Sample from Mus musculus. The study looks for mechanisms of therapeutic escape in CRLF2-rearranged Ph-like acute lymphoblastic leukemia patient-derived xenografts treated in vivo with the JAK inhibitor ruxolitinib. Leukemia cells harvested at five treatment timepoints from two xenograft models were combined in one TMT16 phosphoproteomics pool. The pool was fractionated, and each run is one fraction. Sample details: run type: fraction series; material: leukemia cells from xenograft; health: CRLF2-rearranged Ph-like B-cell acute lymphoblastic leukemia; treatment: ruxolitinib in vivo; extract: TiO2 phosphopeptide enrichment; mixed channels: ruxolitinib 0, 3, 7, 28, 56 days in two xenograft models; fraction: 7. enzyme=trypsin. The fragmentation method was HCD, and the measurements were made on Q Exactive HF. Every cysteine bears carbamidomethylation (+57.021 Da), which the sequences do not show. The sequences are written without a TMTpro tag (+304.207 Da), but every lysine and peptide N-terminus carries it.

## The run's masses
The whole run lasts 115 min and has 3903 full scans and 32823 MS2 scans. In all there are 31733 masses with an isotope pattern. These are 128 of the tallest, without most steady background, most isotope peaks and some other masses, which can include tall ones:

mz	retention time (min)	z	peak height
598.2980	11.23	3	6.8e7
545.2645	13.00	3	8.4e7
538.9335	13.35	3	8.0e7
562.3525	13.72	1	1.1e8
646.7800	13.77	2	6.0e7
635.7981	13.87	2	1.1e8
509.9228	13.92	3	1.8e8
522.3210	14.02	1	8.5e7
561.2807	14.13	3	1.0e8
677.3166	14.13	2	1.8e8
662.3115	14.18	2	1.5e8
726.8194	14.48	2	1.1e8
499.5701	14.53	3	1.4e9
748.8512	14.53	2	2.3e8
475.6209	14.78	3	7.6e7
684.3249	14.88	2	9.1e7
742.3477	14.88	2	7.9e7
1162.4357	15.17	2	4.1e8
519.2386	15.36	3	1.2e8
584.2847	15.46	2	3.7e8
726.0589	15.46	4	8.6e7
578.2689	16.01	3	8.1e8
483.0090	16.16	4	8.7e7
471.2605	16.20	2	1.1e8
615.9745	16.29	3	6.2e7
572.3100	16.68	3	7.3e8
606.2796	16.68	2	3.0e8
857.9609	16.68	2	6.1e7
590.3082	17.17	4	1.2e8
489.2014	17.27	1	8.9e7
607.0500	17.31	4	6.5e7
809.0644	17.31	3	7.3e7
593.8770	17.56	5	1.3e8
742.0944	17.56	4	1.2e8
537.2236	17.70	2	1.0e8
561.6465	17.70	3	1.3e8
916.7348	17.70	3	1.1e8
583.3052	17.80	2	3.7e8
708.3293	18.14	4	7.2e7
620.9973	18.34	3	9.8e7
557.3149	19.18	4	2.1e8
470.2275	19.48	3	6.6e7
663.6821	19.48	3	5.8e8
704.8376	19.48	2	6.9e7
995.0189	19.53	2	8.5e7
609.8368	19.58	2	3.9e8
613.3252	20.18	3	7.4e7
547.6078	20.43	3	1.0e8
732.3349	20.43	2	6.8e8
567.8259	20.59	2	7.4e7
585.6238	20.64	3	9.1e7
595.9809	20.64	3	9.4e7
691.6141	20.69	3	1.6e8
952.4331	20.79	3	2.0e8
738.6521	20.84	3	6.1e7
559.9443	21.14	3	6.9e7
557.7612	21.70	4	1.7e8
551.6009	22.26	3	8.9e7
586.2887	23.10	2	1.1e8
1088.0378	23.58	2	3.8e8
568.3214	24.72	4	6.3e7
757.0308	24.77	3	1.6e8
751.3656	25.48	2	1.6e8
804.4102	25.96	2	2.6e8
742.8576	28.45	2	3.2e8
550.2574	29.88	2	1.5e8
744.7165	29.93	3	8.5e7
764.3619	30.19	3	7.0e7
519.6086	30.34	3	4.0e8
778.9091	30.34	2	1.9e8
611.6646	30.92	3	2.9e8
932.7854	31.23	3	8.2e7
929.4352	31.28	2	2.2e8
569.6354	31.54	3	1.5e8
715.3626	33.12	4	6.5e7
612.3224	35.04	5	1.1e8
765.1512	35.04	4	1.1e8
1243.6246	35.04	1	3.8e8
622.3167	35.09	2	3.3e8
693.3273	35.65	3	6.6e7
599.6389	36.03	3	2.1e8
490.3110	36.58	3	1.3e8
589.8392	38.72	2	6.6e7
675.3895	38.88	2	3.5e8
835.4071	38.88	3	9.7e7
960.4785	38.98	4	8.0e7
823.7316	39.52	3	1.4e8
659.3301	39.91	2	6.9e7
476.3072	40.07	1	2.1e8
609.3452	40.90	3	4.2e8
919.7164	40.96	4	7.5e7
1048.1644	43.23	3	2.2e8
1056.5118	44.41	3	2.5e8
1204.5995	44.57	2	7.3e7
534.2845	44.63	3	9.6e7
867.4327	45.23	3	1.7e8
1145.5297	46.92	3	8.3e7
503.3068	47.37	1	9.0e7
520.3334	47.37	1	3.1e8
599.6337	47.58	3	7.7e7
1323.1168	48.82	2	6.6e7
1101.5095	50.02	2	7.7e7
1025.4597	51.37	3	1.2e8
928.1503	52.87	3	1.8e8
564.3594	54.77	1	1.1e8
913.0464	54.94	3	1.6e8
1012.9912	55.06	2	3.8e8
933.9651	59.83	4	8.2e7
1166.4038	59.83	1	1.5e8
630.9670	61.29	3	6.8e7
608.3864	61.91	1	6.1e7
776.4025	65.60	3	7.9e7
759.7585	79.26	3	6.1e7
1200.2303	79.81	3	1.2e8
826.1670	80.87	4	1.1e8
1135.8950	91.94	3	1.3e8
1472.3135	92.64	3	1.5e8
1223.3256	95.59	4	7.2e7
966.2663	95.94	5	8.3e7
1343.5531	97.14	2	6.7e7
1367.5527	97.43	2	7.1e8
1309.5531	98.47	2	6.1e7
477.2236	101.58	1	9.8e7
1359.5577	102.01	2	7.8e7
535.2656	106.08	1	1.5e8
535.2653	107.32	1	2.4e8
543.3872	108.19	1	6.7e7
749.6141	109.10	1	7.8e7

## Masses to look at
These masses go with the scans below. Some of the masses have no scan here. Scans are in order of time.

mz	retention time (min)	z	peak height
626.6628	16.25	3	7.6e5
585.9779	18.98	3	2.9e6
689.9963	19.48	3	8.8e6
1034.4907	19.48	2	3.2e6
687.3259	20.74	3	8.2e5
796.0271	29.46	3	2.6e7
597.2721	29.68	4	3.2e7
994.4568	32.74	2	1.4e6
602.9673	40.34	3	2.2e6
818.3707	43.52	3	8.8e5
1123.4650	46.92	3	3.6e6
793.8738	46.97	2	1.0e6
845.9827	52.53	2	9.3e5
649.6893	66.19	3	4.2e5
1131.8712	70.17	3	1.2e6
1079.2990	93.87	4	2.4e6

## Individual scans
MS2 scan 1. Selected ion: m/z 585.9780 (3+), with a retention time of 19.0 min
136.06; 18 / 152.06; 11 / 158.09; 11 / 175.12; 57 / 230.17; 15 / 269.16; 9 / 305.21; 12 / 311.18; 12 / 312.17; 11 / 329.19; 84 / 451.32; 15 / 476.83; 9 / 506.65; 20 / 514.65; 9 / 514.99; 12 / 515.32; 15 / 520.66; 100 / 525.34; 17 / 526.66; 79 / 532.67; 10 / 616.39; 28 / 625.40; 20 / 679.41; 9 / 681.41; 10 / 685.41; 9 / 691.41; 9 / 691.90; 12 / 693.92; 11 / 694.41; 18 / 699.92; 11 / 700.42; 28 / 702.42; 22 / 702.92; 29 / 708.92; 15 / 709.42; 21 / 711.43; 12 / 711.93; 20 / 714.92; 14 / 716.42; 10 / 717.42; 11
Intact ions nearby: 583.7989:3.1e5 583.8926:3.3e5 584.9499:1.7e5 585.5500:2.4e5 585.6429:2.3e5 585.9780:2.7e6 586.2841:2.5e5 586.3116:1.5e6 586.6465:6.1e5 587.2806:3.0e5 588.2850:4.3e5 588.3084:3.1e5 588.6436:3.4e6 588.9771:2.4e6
Fragment ions: 158.09 y1-NH3+, 175.12 y1+, 305.21 tag ion, 311.18 y3-H2O+, 312.17 y3-NH3+, 329.19 y3+, 525.34 b4-H3PO4++
Proposed sequence: KRSS(+79.97)LS(+79.97)PGR
Chance of being right: 45%
Close rivals: KRS(+79.97)SLS(+79.97)PGR, 40%
Localization is not certain.

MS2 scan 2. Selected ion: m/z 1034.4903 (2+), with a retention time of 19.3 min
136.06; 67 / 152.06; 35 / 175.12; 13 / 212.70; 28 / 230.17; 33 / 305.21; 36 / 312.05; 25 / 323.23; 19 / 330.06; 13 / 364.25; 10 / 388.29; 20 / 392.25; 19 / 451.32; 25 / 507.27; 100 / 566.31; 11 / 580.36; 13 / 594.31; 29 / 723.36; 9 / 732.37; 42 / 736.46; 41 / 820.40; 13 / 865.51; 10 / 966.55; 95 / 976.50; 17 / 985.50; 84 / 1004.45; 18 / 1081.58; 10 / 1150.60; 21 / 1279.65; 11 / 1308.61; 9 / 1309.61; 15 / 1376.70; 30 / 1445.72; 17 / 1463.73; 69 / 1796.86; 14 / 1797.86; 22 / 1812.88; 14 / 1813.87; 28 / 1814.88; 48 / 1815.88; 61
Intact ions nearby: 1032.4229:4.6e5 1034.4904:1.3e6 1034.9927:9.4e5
Fragment ions: 305.21 tag ion, 364.25 a1+, 392.25 b1+, 451.32 y1+, 507.27 b2+, 566.31 a3+, 580.36 y2+, 594.31 b3+, 732.37 y10-H3PO4++, 736.46 y3+, 820.40 b5+, 865.51 y4+, 966.55 y5+, 985.50 parent-H3PO4++, 1004.45 b7-H3PO4+, 1081.58 y6+, 1150.60 y7-H3PO4+, 1279.65 y8-H3PO4+, 1376.70 y9-H3PO4+, 1463.73 y10-H3PO4+
Proposed sequence: SDSPES(+79.97)DTEREK
Chance of being right: 99%
Close rivals: none found

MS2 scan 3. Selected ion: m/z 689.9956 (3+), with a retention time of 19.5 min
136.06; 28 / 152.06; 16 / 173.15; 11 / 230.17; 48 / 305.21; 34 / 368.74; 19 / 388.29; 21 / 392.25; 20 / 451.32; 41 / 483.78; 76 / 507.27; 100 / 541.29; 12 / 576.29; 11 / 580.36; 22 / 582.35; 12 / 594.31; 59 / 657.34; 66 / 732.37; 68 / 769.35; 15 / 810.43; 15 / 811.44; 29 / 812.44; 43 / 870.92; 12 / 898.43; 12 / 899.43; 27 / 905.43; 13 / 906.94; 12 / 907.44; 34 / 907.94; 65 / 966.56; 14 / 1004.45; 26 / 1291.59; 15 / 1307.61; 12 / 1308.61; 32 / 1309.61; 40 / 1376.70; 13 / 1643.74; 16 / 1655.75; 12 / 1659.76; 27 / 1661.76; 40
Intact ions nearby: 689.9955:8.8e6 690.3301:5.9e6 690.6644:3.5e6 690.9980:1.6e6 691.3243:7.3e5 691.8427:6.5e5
The same neutral mass as scan 2, at another charge and at about the same time. Shared peaks include that scan's b1+, b2+, b3+, y1+, y2+ and y5+.
Fragment ions: 305.21 tag ion, 368.74 y3++, 392.25 b1+, 451.32 y1+, 483.78 y5++, 507.27 b2+, 541.29 y6++, 576.29 b3-H2O+, 580.36 y2+, 594.31 b3+, 657.34 parent-H3PO4+++, 732.37 y10-H3PO4++, 966.56 y5+, 1004.45 b7-H3PO4+, 1376.70 y9-H3PO4+
Proposed sequence: SDSPES(+79.97)DTEREK
Chance of being right: 98%
Close rivals: none found

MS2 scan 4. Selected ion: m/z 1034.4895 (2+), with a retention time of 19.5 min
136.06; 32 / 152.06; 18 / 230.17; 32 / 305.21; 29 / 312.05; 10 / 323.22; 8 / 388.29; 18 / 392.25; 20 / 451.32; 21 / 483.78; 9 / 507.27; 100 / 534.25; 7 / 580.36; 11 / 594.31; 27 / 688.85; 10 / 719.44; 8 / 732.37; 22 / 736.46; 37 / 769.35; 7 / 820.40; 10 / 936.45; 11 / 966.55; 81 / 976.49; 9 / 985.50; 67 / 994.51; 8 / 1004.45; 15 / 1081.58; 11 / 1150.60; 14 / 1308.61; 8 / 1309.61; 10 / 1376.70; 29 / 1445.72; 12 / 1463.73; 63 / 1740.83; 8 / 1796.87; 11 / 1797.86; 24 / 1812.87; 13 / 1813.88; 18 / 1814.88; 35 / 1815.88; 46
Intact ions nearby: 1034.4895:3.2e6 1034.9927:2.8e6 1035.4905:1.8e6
Same neutral mass as scan 3, in a different charge state and at about the same time. The peaks in common include that scan's b1+, b2+, b3+, y1+, y2+ and y5+.
Fragment ions: 305.21 tag ion, 392.25 b1+, 451.32 y1+, 507.27 b2+, 580.36 y2+, 594.31 b3+, 688.85 y9-H3PO4++, 719.44 y3-NH3+, 732.37 y10-H3PO4++, 736.46 y3+, 820.40 b5+, 966.55 y5+, 985.50 parent-H3PO4++, 1004.45 b7-H3PO4+, 1081.58 y6+, 1150.60 y7-H3PO4+, 1376.70 y9-H3PO4+, 1463.73 y10-H3PO4+
Proposed sequence: SDSPES(+79.97)DTEREK
Chance of being right: 99%
Close rivals: none found

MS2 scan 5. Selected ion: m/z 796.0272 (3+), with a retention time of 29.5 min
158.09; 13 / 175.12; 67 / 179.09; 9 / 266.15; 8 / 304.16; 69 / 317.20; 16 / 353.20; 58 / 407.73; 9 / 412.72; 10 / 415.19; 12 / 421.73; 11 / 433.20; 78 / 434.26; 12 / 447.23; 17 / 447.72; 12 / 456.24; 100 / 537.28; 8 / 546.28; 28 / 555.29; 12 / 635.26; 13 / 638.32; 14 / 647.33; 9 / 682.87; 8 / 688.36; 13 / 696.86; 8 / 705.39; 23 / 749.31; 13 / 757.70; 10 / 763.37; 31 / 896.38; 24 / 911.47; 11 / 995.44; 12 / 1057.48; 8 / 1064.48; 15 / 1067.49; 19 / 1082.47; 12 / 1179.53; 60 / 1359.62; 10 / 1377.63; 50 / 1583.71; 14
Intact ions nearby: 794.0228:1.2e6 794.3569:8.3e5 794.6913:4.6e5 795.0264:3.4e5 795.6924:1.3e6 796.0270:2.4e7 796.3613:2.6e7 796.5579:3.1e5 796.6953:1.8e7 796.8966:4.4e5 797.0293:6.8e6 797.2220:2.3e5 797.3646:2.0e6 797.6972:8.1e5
Fragment ions: 158.09 y1-NH3+, 175.12 y1+, 304.16 y2+, 353.20 b3++, 412.72 b4-H2O++, 415.19 y3-H2O+, 421.73 b4++, 433.20 y3+, 434.26 b1+, 456.24 b5-H3PO4++, 555.29 b7-H3PO4++, 635.26 y5+, 647.33 b9-H3PO4++, 688.36 b3-NH3+, 696.86 b10-H3PO4++, 705.39 b3+, 749.31 y6+, 763.37 parent-H3PO4+++, 896.38 y7+, 911.47 b5-H3PO4+, 995.44 y8+, 1082.47 y9+, 1179.53 y10+, 1359.62 y12-H2O+, 1377.63 y12+, 1583.71 y14-H3PO4+
Proposed sequence: ERDHS(+79.97)PTPSVFNSDEER
Chance of being right: 99%
Close rivals: none found

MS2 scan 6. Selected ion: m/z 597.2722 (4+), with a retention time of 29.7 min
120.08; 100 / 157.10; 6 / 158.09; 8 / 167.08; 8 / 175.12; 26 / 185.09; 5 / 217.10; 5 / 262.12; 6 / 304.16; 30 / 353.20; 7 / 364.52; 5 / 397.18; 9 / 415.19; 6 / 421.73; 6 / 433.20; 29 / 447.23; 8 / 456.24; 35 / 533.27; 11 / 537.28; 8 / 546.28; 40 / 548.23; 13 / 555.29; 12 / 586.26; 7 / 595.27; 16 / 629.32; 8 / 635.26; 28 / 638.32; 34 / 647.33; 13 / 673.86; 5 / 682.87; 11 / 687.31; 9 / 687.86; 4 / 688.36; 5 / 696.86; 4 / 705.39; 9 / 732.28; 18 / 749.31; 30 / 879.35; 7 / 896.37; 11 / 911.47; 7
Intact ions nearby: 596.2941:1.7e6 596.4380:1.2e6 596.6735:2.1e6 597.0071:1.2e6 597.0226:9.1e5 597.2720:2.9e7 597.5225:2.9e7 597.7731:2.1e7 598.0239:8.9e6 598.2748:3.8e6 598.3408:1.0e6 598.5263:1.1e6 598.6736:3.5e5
Same neutral mass as scan 5, at another charge and at about the same time. Recurring here: that scan's b3++, b4++, y1+, y2+, y3+, y5+, y6+ and y7+.
Fragment ions: 120.08 immonium F, 157.10 internal PS-CO, 158.09 y1-NH3+, 167.08 internal PS-H2O, 175.12 y1+, 185.09 internal PS, 262.12 internal FN, 304.16 y2+, 353.20 b3++, 415.19 y3-H2O+, 421.73 b4++, 433.20 y3+, 456.24 b5-H3PO4++, 548.23 y4+, 555.29 b7-H3PO4++, 595.27 b7-H2O++, 635.26 y5+, 647.33 b9-H3PO4++, 687.31 b9-H2O++, 688.36 b3-NH3+, 696.86 b10-H3PO4++, 705.39 b3+, 732.28 y6-NH3+, 749.31 y6+, 879.35 y7-NH3+, 896.37 y7+, 911.47 b5-H3PO4+
Proposed sequence: ERDHS(+79.97)PTPSVFNSDEER
Chance of being right: 98%
Close rivals: none found

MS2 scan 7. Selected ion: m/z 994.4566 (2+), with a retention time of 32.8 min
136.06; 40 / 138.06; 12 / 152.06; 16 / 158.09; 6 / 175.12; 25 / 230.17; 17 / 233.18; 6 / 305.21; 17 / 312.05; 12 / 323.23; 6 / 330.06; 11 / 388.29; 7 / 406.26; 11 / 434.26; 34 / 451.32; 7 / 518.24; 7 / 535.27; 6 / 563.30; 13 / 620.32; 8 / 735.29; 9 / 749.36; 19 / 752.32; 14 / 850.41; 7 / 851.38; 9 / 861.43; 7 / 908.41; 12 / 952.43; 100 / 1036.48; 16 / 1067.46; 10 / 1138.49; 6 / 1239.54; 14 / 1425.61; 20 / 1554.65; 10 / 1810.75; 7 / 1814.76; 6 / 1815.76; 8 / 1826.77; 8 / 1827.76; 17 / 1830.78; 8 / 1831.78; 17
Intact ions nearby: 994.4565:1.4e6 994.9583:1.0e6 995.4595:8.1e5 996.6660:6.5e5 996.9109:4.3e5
Fragment ions: 158.09 y1-NH3+, 175.12 y1+, 305.21 tag ion, 406.26 a1+, 434.26 b1+, 518.24 y4-NH3+, 535.27 y4+, 563.30 b2+, 620.32 b3+, 735.29 y6-NH3+, 749.36 b4+, 752.32 y6+, 850.41 b5+, 851.38 y7+, 952.43 y8+, 1036.48 b7+, 1067.46 y9+, 1138.49 y10+, 1239.54 y11+, 1425.61 y13+, 1554.65 y14+
Proposed sequence: EEGETADTVGCCSLR
Chance of being right: 99%
Close rivals: none found

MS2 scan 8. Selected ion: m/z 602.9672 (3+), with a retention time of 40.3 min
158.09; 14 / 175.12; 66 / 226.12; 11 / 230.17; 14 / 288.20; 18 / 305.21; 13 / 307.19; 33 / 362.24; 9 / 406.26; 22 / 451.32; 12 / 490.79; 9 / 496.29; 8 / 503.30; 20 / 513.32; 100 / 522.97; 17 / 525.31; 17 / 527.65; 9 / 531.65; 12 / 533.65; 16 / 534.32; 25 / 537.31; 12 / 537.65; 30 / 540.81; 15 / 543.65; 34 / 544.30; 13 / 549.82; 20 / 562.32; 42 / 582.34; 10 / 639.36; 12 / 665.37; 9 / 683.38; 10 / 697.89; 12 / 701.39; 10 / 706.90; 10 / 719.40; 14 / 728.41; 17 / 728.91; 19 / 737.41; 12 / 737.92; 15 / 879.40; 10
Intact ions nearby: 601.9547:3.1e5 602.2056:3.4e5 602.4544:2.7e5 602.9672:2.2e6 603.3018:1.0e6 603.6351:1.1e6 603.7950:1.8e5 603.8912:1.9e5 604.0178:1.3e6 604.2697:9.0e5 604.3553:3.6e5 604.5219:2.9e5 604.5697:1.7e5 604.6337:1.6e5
Fragment ions: 158.09 y1-NH3+, 175.12 y1+, 288.20 y2+, 305.21 tag ion, 406.26 b1+, 496.29 y4-NH3+, 513.32 y4+, 525.31 y9-H3PO4++, 562.32 b3-H3PO4+, 582.34 y5-H3PO4+, 683.38 y6-H3PO4+
Proposed sequence: TSS(+79.97)PLRTS(+79.97)PQLR
Chance of being right: 85%
Close rivals: TS(+79.97)SPLRTS(+79.97)PQLR, 10%
Localization is not certain.

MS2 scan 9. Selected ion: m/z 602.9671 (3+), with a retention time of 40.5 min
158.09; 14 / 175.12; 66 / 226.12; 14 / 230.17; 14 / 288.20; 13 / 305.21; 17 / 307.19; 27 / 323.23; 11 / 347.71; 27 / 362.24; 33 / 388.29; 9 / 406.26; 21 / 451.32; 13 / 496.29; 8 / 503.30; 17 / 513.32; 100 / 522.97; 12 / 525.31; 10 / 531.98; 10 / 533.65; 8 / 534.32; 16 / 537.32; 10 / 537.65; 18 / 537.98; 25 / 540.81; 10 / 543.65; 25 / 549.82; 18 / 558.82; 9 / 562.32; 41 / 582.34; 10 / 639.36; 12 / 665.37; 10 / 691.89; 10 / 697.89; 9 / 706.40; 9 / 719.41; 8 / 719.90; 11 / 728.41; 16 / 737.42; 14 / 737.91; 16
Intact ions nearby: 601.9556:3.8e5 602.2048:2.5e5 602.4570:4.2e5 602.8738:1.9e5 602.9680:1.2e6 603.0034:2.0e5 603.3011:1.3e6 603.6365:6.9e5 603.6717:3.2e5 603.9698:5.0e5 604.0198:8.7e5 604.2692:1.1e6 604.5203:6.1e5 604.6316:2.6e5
The same precursor as scan 8 and at about the same time. Recurring here: that scan's b1+, y1+, y2+ and y4+.
Fragment ions: 158.09 y1-NH3+, 175.12 y1+, 288.20 y2+, 305.21 tag ion, 406.26 b1+, 496.29 y4-NH3+, 513.32 y4+, 525.31 y9-H3PO4++, 562.32 b3-H3PO4+, 582.34 y5-H3PO4+
Proposed sequence: TSS(+79.97)PLRTS(+79.97)PQLR
Chance of being right: 85%
Close rivals: TS(+79.97)SPLRTS(+79.97)PQLR, 10%
Localization is not certain.

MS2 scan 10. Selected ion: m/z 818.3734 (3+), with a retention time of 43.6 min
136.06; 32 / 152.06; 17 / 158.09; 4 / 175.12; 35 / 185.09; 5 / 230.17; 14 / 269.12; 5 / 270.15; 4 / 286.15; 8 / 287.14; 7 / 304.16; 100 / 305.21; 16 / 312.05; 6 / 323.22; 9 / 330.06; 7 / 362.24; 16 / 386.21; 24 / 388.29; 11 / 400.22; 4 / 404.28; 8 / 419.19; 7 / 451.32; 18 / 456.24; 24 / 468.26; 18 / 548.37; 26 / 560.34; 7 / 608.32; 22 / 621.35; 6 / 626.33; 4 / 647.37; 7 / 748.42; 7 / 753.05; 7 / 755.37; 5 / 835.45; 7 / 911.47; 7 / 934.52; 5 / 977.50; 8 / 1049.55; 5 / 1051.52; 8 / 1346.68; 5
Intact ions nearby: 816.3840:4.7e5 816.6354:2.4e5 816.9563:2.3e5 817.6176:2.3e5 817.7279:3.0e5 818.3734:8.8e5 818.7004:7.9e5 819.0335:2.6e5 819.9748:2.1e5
Fragment ions: 158.09 y1-NH3+, 175.12 y1+, 286.15 y2-H2O+, 287.14 y2-NH3+, 304.16 y2+, 305.21 tag ion, 362.24 b1+, 386.21 y6++, 419.19 y3+, 456.24 y8-H3PO4++, 468.26 internal PVRD, 560.34 b3+, 647.37 b4+, 748.42 b5+, 835.45 b6+, 911.47 y8-H3PO4+, 934.52 b7+, 1049.55 b8+, 1346.68 b11-H3PO4+
Proposed sequence: GPTSTSVDS(+79.97)IDGT(+79.97)PVRDER
Chance of being right: 99%
Close rivals: none found

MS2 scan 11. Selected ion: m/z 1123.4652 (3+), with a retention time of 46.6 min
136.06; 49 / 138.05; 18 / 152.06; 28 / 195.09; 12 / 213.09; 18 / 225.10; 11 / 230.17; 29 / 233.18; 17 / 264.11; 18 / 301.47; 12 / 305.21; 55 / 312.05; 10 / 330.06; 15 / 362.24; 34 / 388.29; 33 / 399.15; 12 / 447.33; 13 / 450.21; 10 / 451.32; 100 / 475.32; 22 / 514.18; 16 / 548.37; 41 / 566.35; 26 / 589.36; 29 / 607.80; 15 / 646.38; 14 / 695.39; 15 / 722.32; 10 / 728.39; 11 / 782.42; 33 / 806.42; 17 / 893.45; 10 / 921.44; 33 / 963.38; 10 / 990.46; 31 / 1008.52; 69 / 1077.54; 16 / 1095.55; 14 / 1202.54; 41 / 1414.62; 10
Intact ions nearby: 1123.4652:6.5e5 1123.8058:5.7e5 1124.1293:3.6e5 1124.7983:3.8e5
Fragment ions: 195.09 internal GH, 213.09 internal PD, 305.21 tag ion, 362.24 b1+, 399.15 internal DPDA, 447.33 a2+, 451.32 y1+, 475.32 b2+, 514.18 internal PDADD, 566.35 y2+, 589.36 b3+, 607.80 y8-H3PO4++, 646.38 b4+, 695.39 y3+, 782.42 y4+, 806.42 b5+, 893.45 y5-H2O+, 921.44 b6+, 990.46 b7-H3PO4+, 1008.52 y6+, 1077.54 y7-H3PO4+, 1202.54 b9-H3PO4+, 1414.62 b11-H3PO4+
Proposed sequence: GLNGCDS(+79.97)PDPDADDSVGHS(+79.97)PESEDK
Chance of being right: 90%
Close rivals: GLNGCDS(+79.97)PDPDADDS(+79.97)VGHSPESEDK, 10%
Localization is not certain.

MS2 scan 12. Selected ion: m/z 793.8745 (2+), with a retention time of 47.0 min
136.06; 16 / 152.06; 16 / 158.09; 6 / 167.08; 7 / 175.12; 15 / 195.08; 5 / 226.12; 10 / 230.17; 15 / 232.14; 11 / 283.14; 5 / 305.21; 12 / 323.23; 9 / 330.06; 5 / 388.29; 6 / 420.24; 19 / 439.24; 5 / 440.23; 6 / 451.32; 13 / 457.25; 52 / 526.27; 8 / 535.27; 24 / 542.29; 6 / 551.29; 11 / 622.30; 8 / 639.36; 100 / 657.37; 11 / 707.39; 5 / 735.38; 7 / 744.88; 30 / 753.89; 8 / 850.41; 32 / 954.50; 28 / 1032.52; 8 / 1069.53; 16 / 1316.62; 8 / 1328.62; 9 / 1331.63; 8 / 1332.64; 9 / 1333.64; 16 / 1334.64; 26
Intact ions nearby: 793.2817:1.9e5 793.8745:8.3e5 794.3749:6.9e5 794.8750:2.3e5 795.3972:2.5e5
Fragment ions: 158.09 y1-NH3+, 175.12 y1+, 226.12 internal PQ, 232.14 y2+, 283.14 internal PQG, 305.21 tag ion, 420.24 b1+, 439.24 y4-H2O+, 440.23 y4-NH3+, 457.25 y4+, 526.27 y5-H3PO4+, 535.27 b2+, 622.30 b3+, 639.36 y6-H3PO4+, 707.39 a4+, 735.38 b4+, 744.88 parent-H3PO4++, 850.41 b5+, 954.50 y9-H3PO4+, 1032.52 b7-H3PO4+, 1069.53 y10-H3PO4+
Proposed sequence: DDSLDLS(+79.97)PQGR
Chance of being right: 99%
Close rivals: none found

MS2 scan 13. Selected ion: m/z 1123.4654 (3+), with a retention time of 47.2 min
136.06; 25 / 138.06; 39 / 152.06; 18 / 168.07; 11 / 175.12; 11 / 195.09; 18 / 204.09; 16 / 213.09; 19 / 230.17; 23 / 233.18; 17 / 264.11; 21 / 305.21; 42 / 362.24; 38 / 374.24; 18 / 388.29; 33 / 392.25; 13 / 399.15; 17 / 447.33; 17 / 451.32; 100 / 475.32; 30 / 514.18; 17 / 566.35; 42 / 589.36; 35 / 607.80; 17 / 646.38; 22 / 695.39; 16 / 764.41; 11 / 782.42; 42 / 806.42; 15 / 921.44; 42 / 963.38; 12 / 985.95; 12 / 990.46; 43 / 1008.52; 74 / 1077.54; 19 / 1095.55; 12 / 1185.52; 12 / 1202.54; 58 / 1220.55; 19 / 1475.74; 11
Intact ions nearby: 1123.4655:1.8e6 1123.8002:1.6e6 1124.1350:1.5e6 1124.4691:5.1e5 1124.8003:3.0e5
The same precursor as scan 11. Recurring here: that scan's b4+, b5+, b6+, y1+, y2+, y3+, y4+ and y6+.
Fragment ions: 195.09 internal GH, 213.09 internal PD, 305.21 tag ion, 362.24 b1+, 399.15 internal DPDA, 447.33 a2+, 451.32 y1+, 475.32 b2+, 514.18 internal PDADD, 566.35 y2+, 589.36 b3+, 607.80 y8-H3PO4++, 646.38 b4+, 695.39 y3+, 764.41 y4-H2O+, 782.42 y4+, 806.42 b5+, 921.44 b6+, 985.95 y16-H3PO4++, 990.46 b7-H3PO4+, 1008.52 y6+, 1077.54 y7-H3PO4+, 1202.54 b9-H3PO4+
Proposed sequence: GLNGCDS(+79.97)PDPDADDSVGHS(+79.97)PESEDK
Chance of being right: 95%
Close rivals: none found

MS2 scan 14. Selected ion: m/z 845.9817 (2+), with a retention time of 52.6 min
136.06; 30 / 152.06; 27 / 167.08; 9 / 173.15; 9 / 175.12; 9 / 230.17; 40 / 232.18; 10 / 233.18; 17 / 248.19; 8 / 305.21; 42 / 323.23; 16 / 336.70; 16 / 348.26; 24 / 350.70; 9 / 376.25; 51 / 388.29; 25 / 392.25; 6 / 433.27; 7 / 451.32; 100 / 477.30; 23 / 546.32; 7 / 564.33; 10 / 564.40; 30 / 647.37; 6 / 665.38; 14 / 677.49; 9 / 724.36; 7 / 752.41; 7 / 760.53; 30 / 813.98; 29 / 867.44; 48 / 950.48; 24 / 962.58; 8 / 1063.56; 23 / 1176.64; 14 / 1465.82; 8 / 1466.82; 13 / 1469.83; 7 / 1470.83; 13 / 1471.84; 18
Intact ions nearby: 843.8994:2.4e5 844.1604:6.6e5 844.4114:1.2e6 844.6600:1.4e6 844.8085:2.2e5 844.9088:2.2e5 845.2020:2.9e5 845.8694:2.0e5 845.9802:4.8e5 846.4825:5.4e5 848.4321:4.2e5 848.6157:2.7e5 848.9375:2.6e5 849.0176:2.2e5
Fragment ions: 305.21 tag ion, 348.26 a1+, 376.25 b1+, 451.32 y1+, 477.30 b2+, 546.32 b3-H2O+, 564.33 b3+, 564.40 y2+, 647.37 b4-H2O+, 665.38 b4+, 677.49 y3+, 752.41 b5+, 760.53 y4-CH4SO+, 813.98 parent-CH4SO++, 867.44 b6+, 950.48 b7-CH4SO+, 962.58 y6-CH4SO+, 1063.56 b8-CH4SO+, 1176.64 b9-CH4SO+
Proposed sequence: ATSTSDM(+15.99)LLK
Chance of being right: 99%
Close rivals: none found

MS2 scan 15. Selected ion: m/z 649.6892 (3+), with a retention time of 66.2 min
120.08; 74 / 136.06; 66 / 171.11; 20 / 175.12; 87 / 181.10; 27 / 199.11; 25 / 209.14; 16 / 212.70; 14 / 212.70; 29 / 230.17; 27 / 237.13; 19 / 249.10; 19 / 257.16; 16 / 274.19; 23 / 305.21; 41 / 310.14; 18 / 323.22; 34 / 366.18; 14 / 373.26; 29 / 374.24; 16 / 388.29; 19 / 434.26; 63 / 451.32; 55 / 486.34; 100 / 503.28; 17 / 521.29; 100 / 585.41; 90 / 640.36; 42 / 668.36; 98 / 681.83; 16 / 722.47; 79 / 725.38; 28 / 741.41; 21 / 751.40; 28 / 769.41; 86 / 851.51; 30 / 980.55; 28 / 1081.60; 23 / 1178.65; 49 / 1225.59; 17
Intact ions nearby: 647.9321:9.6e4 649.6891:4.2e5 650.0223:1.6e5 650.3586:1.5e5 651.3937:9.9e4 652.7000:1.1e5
Fragment ions: 120.08 immonium F, 171.11 internal TP-CO, 175.12 y1+, 181.10 internal TP-H2O, 199.11 internal TP, 209.14 internal HV-CO, 237.13 internal HV, 257.16 y2-NH3+, 274.19 y2+, 305.21 tag ion, 366.18 internal EHV, 373.26 y3+, 434.26 b1+, 486.34 y4+, 503.28 b2-H2O+, 521.29 b2+, 585.41 y5+, 668.36 b3+, 681.83 b9++, 722.47 y6+, 741.41 a4+, 751.40 b4-H2O+, 769.41 b4+, 851.51 y7+, 980.55 y8+, 1081.60 y9+, 1178.65 y10+, 1225.59 b8+
Proposed sequence: ESFTPTEEHVLVVR
Chance of being right: 99%
Close rivals: none found

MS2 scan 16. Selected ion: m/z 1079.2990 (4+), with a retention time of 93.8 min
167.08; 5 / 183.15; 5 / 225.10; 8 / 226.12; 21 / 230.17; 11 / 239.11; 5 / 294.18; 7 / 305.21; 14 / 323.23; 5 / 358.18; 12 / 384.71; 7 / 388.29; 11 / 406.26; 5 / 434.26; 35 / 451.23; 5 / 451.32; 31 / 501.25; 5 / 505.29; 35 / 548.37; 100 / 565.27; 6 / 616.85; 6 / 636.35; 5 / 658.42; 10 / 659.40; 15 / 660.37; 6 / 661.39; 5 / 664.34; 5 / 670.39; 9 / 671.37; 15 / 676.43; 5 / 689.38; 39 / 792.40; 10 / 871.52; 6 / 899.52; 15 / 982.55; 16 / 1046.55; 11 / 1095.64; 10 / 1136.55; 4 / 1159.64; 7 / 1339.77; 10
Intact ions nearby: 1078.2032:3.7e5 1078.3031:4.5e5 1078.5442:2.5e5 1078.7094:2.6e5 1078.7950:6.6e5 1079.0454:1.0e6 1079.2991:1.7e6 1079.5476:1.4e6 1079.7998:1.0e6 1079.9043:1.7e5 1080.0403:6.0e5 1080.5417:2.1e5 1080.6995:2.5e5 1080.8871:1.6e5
Fragment ions: 226.12 internal PQ, 239.11 internal TH, 305.21 tag ion, 358.18 internal PLM(+15.99), 406.26 a1+, 434.26 b1+, 451.23 internal PPQQ, 451.32 y1+, 501.25 internal PQFQ, 505.29 b2+, 548.37 y2+, 565.27 internal PPQQN, 658.42 y3-H2O+, 659.40 y3-NH3+, 661.39 a4+, 664.34 internal PPQQNV, 670.39 y9++, 671.37 b4-H2O+, 676.43 y3+, 689.38 b4+, 871.52 a6+, 899.52 b6+, 982.55 b7-CH4SO+, 1046.55 b7+, 1095.64 b8-CH4SO+, 1159.64 b8+, 1339.77 y9+
Proposed sequence: EAPSPLM(+15.99)IHS(+79.97)PQMPQFQSLTHQSPPQQNVQPK at M+2
Chance of being right: 50%
Close rivals: EAPSPLM(+15.99)IHSPQMPQFQSLTHQS(+79.97)PPQQNVQPK at M+2, 25%; EAPSPLM(+15.99)IHSPQMPQFQS(+79.97)LTHQSPPQQNVQPK at M+2, 5%; other, 20%
Localization is not certain.

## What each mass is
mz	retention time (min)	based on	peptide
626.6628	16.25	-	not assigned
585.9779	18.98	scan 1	KRSS(+79.97)LS(+79.97)PGR (site uncertain)
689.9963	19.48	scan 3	SDSPES(+79.97)DTEREK
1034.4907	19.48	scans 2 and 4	SDSPES(+79.97)DTEREK
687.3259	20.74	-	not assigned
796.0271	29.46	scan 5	ERDHS(+79.97)PTPSVFNSDEER
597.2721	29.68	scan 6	ERDHS(+79.97)PTPSVFNSDEER
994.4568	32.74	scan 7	EEGETADTVGCCSLR
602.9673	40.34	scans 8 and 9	TSS(+79.97)PLRTS(+79.97)PQLR (site uncertain)
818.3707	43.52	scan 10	GPTSTSVDS(+79.97)IDGT(+79.97)PVRDER
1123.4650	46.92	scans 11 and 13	GLNGCDS(+79.97)PDPDADDSVGHS(+79.97)PESEDK
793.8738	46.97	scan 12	DDSLDLS(+79.97)PQGR
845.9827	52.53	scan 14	ATSTSDM(+15.99)LLK
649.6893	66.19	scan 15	ESFTPTEEHVLVVR
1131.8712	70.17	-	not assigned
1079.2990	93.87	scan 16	EAPSPLM(+15.99)IHS(+79.97)PQMPQFQSLTHQSPPQQNVQPK at M+2 (site uncertain)